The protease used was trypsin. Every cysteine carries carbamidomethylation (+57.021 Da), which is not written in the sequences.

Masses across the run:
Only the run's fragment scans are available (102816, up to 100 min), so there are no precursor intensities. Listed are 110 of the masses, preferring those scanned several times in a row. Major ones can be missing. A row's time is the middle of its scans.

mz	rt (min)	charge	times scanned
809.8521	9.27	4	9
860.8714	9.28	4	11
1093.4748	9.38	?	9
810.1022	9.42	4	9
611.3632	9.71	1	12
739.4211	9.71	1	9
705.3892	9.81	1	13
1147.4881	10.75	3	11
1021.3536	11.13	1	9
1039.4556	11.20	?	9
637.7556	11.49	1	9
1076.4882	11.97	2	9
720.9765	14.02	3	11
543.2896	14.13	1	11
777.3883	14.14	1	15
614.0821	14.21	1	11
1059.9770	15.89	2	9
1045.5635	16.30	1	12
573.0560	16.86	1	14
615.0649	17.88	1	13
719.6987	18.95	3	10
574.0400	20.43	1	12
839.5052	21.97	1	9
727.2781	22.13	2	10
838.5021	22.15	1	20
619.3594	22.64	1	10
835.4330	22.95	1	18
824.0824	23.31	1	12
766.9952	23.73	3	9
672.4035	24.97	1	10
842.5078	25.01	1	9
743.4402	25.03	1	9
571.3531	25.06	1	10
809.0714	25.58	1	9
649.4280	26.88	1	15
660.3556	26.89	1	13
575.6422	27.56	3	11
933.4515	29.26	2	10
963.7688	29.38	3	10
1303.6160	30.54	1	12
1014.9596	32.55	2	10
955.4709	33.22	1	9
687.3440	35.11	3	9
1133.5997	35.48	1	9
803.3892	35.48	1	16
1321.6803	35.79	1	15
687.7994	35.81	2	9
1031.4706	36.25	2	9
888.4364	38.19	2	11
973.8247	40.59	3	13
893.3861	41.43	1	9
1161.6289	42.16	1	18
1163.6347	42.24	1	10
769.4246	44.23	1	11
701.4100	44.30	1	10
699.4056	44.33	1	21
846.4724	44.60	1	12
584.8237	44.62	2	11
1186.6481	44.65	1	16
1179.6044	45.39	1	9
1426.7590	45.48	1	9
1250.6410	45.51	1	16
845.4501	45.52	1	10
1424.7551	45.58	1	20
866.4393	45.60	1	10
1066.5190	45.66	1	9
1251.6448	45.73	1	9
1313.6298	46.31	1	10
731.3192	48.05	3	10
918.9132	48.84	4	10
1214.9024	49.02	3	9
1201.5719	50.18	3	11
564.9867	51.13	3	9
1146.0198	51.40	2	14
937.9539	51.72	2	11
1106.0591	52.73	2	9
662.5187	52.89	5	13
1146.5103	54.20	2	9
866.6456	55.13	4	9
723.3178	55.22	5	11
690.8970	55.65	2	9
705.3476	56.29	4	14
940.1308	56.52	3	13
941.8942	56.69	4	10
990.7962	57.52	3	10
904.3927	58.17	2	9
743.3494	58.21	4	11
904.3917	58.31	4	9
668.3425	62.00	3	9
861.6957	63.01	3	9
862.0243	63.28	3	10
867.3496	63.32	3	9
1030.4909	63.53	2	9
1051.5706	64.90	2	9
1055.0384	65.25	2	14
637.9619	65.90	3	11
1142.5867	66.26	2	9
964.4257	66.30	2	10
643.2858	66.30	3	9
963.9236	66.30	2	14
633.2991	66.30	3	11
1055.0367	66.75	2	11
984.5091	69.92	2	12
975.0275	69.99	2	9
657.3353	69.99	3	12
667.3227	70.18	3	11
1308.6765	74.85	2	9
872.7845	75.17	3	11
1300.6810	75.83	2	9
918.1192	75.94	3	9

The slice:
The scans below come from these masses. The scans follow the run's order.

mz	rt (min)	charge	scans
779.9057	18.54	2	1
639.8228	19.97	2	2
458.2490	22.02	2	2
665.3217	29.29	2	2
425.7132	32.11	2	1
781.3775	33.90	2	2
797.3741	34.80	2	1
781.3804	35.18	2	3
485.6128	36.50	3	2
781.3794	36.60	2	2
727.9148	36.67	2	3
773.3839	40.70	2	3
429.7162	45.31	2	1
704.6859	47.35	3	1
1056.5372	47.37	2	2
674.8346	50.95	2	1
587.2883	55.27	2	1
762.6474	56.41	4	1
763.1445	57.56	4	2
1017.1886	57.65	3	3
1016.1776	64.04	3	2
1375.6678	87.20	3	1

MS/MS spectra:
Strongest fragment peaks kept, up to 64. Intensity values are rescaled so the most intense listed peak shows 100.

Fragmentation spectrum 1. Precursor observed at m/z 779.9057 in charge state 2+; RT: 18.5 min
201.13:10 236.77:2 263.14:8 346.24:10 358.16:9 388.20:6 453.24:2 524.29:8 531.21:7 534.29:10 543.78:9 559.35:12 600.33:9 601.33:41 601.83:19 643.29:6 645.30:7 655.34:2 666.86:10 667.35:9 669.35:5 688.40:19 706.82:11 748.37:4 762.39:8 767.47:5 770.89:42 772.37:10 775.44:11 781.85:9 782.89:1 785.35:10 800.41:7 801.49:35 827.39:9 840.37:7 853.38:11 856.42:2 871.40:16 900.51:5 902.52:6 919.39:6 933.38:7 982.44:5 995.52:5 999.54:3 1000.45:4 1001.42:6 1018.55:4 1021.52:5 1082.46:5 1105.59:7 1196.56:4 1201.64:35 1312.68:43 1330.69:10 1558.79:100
Ranked matches:
1. EVEPSDTIENVKAK | 0.99
Labelled peaks:
346.24,y3
358.16,b3
559.35,y5
601.33,y11^2
643.29,int. PSDTIE
688.40,y6
770.89,prec-H2O^2
801.49,y7
853.38,b8-H2O
871.40,b8
902.52,y8
982.44,b9-H2O
999.54,y9-H2O
1000.45,b9
1201.64,y11
1312.68,y12-H2O
1330.69,y12
1558.79,prec

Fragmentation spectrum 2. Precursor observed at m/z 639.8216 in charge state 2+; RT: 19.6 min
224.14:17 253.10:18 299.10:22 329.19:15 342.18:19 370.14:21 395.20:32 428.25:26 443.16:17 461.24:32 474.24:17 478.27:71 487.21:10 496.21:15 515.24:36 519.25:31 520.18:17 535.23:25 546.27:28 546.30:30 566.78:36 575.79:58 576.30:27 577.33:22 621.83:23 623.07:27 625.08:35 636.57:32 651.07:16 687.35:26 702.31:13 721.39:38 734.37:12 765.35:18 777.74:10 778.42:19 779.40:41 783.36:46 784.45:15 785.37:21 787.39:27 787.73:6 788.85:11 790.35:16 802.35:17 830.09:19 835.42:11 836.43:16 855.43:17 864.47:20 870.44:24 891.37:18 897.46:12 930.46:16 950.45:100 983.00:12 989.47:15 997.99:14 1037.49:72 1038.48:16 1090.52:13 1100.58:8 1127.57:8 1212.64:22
Ranked matches:
1. GALSN[+0.9840]GGGSVPYAK | 0.99
Labelled peaks:
224.14,b3-H2O
461.24,y4-NH3
478.27,y4
519.25,y11^2
566.78,y12-H2O^2
575.79,y12^2
577.33,y5
702.31,b9
721.39,y7
778.42,y8
783.36,b10-H2O
835.42,y9
950.45,y10
1037.49,y11

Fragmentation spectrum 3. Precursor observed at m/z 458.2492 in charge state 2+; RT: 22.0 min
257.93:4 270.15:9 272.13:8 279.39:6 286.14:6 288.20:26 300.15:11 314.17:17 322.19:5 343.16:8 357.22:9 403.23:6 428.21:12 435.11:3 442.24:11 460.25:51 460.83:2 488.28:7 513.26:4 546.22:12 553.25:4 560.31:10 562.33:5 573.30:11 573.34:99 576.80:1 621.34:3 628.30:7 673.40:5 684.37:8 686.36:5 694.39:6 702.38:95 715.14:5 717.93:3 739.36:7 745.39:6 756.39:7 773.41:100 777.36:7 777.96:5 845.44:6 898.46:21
Ranked matches:
1. AAAELGDLR | 0.99
Labelled peaks:
286.14,int. LGD
288.20,y2
343.16,b4
403.23,y3
442.24,y4-H2O
460.25,y4
513.26,b6
573.34,y5
628.30,b7
684.37,y6-H2O
702.38,y6
756.39,y7-NH3
773.41,y7

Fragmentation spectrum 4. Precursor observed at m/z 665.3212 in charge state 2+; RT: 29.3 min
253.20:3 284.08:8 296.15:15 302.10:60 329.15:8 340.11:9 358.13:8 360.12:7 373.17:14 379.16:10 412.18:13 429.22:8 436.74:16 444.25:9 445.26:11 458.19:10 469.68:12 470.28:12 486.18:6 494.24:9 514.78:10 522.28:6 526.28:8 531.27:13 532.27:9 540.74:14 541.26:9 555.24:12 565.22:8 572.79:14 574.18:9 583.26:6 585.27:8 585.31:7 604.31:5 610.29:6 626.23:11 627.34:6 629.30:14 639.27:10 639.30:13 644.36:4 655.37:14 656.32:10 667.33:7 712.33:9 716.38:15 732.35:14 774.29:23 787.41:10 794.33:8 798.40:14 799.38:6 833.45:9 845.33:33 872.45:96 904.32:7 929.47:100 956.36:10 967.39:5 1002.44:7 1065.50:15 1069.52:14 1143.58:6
Ranked matches:
1. DADVGPMISPEAK | 0.99
Labelled peaks:
284.08,b3-H2O
302.10,b3
429.22,int. PMIS
436.74,y8^2
444.25,y4
458.19,b5
514.78,y10^2
531.27,y5
555.24,b6
627.34,y6-NH3
644.36,y6
656.32,prec-H2O^2
799.38,b8
872.45,y8
929.47,y9
1143.58,y11

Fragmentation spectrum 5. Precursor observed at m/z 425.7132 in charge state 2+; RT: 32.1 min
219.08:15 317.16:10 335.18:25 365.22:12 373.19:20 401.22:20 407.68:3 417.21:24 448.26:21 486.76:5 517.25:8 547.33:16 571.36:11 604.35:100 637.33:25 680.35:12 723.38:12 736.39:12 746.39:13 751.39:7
Ranked matches:
1. DMGVLMGK | 0.99
Labelled peaks:
219.08,a2
317.16,y3-H2O
335.18,y3
401.22,int. MGVL
448.26,y4
547.33,y5
604.35,y6

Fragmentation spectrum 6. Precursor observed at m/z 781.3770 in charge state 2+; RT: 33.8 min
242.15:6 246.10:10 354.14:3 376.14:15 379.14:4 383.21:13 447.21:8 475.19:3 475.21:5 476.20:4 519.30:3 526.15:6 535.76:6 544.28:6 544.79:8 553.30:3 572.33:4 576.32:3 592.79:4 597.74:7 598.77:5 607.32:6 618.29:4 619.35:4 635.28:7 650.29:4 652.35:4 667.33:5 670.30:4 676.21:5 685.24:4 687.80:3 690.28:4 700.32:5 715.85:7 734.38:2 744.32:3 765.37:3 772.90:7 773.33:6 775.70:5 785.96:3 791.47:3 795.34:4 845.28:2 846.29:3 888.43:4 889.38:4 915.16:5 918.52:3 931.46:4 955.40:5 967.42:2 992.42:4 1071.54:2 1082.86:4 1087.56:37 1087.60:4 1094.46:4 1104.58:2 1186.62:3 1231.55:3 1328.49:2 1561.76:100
Ranked matches:
1. MPM[+15.9949]VPQQYPAEVR | 0.90
Labelled peaks:
376.14,b3
447.21,a4
475.21,b4
535.76,y9-NH3^2
544.28,y9^2
553.30,y5-H2O
667.33,y11^2
700.32,b6
715.85,y12^2
734.38,y6
1087.56,y9
1186.62,y10
1561.76,prec

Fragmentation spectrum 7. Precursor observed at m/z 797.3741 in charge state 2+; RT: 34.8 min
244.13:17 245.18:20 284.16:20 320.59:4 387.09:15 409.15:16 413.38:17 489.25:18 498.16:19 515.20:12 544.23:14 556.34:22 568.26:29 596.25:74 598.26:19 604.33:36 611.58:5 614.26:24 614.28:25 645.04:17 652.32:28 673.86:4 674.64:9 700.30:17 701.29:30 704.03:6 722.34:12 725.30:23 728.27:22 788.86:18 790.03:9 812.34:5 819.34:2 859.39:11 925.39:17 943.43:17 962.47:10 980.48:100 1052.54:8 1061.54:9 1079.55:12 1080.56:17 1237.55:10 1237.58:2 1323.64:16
Ranked matches:
1. CQ[-17.0265]DKVSQLYMNPK | 0.70
2. something unlisted | 0.30
Labelled peaks:
244.13,int. DK
409.15,int. YMN
489.25,y4
498.16,b4-NH3
515.20,b4
596.25,b5-H2O
604.33,y10^2
614.26,b5
652.32,y5
701.29,b6
788.86,prec-NH3^2
812.34,b7-NH3
962.47,y8-H2O
980.48,y8
1061.54,y9-H2O
1079.55,y9

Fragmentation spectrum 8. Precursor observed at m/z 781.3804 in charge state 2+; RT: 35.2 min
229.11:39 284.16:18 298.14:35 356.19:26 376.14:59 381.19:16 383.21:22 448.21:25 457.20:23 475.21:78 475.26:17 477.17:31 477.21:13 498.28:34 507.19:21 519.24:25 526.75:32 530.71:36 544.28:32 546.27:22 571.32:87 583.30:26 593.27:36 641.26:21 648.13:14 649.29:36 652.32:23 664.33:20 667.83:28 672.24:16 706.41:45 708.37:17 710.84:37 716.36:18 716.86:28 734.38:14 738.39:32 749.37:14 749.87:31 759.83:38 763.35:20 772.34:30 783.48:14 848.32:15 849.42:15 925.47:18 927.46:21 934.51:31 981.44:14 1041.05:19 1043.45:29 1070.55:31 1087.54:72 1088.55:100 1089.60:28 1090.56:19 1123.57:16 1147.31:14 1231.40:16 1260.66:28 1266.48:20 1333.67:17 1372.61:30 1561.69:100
Same precursor as scan 6. The peaks in common include scan 6's b3, b4, y6, y9 and y9^2.
Ranked matches:
1. MPM[+15.9949]VPQQYPAEVR | 0.55
2. M[+15.9949]PMVPQQYPAEVR | 0.30
Positional isomers that this scan does not fully resolve.
Labelled peaks under the best match:
298.14,int. PAE
376.14,b3
457.20,b4-H2O
475.21,b4
544.28,y9^2
571.32,y5
716.36,y6-H2O
734.38,y6
1070.55,y9-NH3
1087.54,y9
1333.67,y11

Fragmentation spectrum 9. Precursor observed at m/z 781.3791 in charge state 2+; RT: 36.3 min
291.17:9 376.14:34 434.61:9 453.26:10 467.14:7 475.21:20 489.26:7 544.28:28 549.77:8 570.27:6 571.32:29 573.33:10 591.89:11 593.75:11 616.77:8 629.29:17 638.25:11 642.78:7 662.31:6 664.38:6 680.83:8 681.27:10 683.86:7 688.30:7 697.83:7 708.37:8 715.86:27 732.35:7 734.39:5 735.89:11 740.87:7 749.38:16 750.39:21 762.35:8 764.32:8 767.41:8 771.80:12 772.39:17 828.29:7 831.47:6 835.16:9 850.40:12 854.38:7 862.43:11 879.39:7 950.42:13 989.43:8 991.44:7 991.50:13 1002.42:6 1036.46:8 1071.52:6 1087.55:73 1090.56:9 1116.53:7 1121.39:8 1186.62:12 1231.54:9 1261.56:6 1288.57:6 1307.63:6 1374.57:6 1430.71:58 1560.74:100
Same precursor as scan 6, but 2 min later. The peaks in common include that scan's b3, b4, y6, y9, y9^2, y10 and y12^2.
Ranked matches:
1. MPM[+15.9949]VPQQYPAEVR | 0.98
Labelled peaks:
376.14,b3
475.21,b4
544.28,y9^2
571.32,y5
683.86,y12-CH4SO^2
715.86,y12^2
734.39,y6
749.38,prec-CH4SO^2
862.43,y7
991.44,b8
1087.55,y9
1186.62,y10
1288.57,b11
1430.71,y12

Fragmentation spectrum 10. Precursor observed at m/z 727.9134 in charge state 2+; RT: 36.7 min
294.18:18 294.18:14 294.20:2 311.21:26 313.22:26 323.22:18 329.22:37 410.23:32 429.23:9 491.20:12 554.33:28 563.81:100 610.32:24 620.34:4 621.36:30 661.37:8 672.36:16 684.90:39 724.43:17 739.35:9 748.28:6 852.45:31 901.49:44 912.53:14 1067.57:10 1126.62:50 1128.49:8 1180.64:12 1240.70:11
Ranked matches:
1. SKLPQAVVDEIQK | 0.99
Labelled peaks:
311.21,b3-H2O
329.22,b3
554.33,b5
563.81,y10^2
610.32,int. PQAVVD
620.34,y11^2
724.43,b7
901.49,y8
1067.57,b10
1126.62,y10
1180.64,b11

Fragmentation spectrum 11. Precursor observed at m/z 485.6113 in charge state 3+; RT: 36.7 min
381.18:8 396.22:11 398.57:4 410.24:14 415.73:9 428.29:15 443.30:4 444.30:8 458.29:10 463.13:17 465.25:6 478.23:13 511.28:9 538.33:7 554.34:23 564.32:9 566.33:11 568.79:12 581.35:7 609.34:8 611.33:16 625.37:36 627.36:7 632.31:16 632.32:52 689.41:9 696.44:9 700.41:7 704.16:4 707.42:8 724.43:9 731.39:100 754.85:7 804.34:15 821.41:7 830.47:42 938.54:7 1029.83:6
Ranked matches:
1. SKLPQAVVDEIQK | 0.90
Labelled peaks:
396.22,int. PQAV
410.24,int. LPQA
415.73,y7^2
554.34,b5
625.37,b6
632.32,y5
696.44,a7
707.42,b7-NH3
724.43,b7
731.39,y6
830.47,y7
938.54,b9

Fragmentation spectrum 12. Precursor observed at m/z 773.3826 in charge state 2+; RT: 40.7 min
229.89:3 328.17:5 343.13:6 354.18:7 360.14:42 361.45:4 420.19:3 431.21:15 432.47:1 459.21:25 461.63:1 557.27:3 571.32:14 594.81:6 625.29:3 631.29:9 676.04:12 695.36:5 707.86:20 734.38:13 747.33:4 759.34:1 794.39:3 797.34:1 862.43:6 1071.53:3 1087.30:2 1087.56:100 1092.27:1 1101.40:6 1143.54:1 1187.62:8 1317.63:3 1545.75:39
Relative to scan 6, this peptide measures about 15.99 Da lighter. The peaks in common include scan 6's y6 and y9. Shifted by that mass, divided by the ion's charge: that scan's b3 to 360.14, b4 to 459.21, y12^2 to 707.86.
Ranked matches:
1. MPMVPQQYPAEVR | 0.99
Labelled peaks:
354.18,int. PQQ
360.14,b3
420.19,int. QQY
431.21,a4
459.21,b4
571.32,y5
707.86,y12^2
734.38,y6
862.43,y7
1087.56,y9
1143.54,b10
1545.75,prec

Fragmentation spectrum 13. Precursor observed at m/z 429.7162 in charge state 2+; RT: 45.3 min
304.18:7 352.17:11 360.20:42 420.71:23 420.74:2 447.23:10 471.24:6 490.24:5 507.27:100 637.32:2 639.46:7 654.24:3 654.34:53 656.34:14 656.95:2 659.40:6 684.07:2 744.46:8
Ranked matches:
1. GFFFGGAR | 0.90
Labelled peaks:
352.17,b3
360.20,y4
420.71,prec-H2O^2
490.24,y5-NH3
507.27,y5
637.32,y6-NH3
654.34,y6

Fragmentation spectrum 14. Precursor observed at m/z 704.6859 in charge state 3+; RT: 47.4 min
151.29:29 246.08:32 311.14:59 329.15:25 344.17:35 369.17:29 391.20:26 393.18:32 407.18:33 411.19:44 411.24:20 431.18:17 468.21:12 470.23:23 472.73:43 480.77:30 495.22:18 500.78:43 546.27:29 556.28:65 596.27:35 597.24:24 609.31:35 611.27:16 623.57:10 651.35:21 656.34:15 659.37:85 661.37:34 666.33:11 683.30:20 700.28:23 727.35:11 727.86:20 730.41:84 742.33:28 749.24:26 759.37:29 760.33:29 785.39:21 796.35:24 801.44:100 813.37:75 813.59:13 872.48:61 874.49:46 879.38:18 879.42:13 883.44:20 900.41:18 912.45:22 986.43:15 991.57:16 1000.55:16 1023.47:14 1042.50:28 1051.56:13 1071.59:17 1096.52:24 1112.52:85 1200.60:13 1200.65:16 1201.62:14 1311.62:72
Ranked matches:
1. ALDEQGQAVEAQAAALEAQAK | 0.90
Labelled peaks:
311.14,int. EAQ-H2O
329.15,int. EAQ
411.19,b4-H2O
500.78,y10^2
596.27,b6-H2O
659.37,y6
730.41,y7
742.33,b7
796.35,b8-NH3
801.44,y8
813.37,b8
872.48,y9
912.45,b9
1000.55,y10
1023.47,b10-H2O
1071.59,y11
1112.52,b11
1200.60,y12
1311.62,b13

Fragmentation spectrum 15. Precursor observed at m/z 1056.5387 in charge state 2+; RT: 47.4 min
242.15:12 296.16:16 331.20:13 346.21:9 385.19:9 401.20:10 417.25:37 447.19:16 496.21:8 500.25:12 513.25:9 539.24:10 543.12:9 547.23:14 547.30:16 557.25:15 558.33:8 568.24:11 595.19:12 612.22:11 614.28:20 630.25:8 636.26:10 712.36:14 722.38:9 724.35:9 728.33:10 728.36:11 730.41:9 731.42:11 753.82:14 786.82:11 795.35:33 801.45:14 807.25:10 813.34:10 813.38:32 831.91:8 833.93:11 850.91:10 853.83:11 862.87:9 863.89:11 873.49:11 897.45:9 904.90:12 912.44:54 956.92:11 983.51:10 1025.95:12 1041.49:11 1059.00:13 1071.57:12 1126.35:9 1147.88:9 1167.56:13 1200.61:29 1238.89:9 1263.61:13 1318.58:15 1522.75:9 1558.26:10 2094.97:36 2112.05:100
Same neutral mass as scan 14, in a different charge state and at about the same time. Recurring here: scan 14's b8, b9, y7, y8, y11 and y12.
Ranked matches:
1. ALDEQGQAVEAQAAALEAQAK | 0.90
Labelled peaks:
346.21,y3
417.25,y4
539.24,b5-H2O
557.25,b5
614.28,b6
730.41,y7
795.35,b8-H2O
801.45,y8
813.38,b8
833.93,y17-NH3^2
912.44,b9
983.51,y10-NH3
1041.49,b10
1071.57,y11
1200.61,y12
2112.05,prec

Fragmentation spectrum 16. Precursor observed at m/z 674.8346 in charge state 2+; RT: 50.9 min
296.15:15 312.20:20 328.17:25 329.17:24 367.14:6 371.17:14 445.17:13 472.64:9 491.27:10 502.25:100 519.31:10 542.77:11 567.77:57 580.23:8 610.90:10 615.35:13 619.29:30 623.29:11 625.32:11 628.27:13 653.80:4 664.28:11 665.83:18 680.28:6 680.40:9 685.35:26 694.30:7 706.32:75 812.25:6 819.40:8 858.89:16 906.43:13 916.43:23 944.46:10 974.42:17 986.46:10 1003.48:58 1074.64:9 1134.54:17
Ranked matches:
1. LTMPSLSPTMDR | 0.99
Labelled peaks:
328.17,b3-H2O
445.17,int. PTMD
502.25,y9^2
567.77,y10^2
619.29,y5
665.83,prec-H2O^2
706.32,y6
819.40,y7
906.43,y8
986.46,y9-NH3
1003.48,y9
1134.54,y10

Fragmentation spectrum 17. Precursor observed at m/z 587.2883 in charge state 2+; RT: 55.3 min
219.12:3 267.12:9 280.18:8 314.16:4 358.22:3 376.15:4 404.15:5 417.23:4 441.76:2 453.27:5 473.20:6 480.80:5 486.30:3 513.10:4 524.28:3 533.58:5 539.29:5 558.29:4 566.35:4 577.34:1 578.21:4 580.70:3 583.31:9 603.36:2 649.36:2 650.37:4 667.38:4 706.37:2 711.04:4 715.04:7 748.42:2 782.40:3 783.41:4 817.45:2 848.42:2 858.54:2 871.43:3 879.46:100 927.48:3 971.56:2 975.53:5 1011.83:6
Ranked matches:
1. YMPDYPLFK | 0.90
Labelled peaks:
267.12,a2
376.15,int. PDY
473.20,int. PDYP
667.38,y5
782.40,y6
879.46,y7

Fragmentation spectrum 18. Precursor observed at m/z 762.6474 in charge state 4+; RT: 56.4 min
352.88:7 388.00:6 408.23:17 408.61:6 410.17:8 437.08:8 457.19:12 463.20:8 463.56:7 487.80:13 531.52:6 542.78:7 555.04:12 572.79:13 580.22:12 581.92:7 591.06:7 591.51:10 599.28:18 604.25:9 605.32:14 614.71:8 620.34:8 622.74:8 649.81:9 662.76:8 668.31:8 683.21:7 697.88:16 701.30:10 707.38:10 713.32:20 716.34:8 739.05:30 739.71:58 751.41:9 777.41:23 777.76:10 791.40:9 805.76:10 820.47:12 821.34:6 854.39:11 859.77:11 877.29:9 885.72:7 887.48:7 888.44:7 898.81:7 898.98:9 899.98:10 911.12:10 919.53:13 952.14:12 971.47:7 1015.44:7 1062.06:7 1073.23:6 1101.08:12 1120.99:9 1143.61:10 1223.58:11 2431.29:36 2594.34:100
Ranked matches:
1. EPQVYTLPPSREEMTKNQVSLTCLVK | 0.90
Labelled peaks:
599.28,b5-H2O
620.34,y5
701.30,b6-NH3
707.38,y18^3
739.71,y19^3
777.41,y20^3
820.47,y7
919.53,y8
1143.61,y10-H2O
2431.29,y21
2594.34,y22

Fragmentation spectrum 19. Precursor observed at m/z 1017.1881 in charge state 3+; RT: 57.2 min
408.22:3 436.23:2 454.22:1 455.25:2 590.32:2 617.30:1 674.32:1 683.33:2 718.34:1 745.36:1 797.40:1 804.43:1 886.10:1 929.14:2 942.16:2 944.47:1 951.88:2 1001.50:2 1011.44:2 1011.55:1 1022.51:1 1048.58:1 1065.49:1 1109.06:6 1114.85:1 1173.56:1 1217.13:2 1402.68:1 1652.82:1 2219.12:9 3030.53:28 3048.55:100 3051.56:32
Ranked matches:
1. EPQVYTLPPSREEMTKN[+0.9840]Q[+0.9840]VSLTCLVK | 0.60
2. something unlisted | 0.40
Labelled peaks:
436.23,b4-H2O
454.22,b4
617.30,b5
718.34,b6
1001.50,b17^2
1048.58,y9
1217.13,y21^2
1402.68,b24^2
1652.82,y14
2219.12,y19

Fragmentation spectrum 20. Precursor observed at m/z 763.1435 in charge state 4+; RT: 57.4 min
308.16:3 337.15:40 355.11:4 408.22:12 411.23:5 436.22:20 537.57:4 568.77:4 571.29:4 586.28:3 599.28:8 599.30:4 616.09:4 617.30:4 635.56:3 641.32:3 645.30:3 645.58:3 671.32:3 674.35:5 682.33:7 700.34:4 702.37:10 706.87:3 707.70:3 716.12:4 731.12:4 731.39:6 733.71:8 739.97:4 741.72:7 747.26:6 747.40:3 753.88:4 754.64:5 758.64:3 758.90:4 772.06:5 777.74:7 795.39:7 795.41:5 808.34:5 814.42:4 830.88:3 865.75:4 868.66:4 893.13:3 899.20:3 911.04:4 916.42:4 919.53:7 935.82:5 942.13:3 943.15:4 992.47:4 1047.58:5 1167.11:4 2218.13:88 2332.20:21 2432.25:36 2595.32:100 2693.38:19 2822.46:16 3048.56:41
Ranked matches: unidentified

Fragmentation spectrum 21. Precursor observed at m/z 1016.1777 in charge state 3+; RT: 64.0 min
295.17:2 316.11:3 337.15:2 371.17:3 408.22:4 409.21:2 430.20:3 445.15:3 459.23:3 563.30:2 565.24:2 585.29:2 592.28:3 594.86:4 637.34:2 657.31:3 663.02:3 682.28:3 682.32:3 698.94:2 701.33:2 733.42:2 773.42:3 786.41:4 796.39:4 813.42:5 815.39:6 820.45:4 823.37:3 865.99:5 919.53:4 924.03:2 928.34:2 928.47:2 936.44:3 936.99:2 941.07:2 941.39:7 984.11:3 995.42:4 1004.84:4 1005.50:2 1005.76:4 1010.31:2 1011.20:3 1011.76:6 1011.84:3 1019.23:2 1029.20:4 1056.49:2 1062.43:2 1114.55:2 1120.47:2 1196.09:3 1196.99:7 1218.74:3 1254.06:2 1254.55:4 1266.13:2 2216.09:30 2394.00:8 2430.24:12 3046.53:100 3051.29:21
Ranked matches:
1. EPQVYTLPPSREEM[+15.9949]TKN[-17.0265]QVSLTCLVK | 0.20
2. EPQVYTLPPSREEM[+15.9949]TKNQ[-17.0265]VSLTCLVK | 0.10
3. something unlisted | 0.70
Positional isomers that this scan does not fully resolve.
Labelled peaks under the best match:
337.15,b3-H2O
701.33,b6-NH3
733.42,y6
813.42,b7-H2O
820.45,y7
919.53,y8
928.47,b8
2216.09,y19
2430.24,y21

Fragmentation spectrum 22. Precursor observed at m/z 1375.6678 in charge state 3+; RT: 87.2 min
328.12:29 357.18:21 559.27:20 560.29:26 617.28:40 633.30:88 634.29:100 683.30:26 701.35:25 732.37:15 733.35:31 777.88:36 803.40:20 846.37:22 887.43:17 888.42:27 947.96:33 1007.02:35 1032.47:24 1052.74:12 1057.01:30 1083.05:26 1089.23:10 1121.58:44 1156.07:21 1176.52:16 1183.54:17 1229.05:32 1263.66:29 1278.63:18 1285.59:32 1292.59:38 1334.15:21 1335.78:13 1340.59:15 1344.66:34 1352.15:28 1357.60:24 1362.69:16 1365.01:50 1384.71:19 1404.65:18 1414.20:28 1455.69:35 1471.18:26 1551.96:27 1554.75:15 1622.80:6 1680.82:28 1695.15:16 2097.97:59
Ranked matches: unknown

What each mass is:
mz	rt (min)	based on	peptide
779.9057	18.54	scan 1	EVEPSDTIENVKAK
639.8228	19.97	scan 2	GALSN[+0.9840]GGGSVPYAK
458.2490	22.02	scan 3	AAAELGDLR
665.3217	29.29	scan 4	DADVGPMISPEAK
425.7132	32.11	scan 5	DMGVLMGK
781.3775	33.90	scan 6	MPM[+15.9949]VPQQYPAEVR
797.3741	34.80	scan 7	CQ[-17.0265]DKVSQLYMNPK (uncertain)
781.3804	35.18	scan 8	MPM[+15.9949]VPQQYPAEVR (site uncertain)
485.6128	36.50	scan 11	SKLPQAVVDEIQK
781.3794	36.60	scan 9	MPM[+15.9949]VPQQYPAEVR
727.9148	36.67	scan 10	SKLPQAVVDEIQK
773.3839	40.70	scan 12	MPMVPQQYPAEVR
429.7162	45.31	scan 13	GFFFGGAR
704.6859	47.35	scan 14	ALDEQGQAVEAQAAALEAQAK
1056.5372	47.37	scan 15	ALDEQGQAVEAQAAALEAQAK
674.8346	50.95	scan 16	LTMPSLSPTMDR
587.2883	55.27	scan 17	YMPDYPLFK
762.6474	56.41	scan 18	EPQVYTLPPSREEMTKNQVSLTCLVK
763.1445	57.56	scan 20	unknown
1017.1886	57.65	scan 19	EPQVYTLPPSREEMTKN[+0.9840]Q[+0.9840]VSLTCLVK (uncertain)
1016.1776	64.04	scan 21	EPQVYTLPPSREEM[+15.9949]TKN[-17.0265]QVSLTCLVK (only a guess)
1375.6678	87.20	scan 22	unknown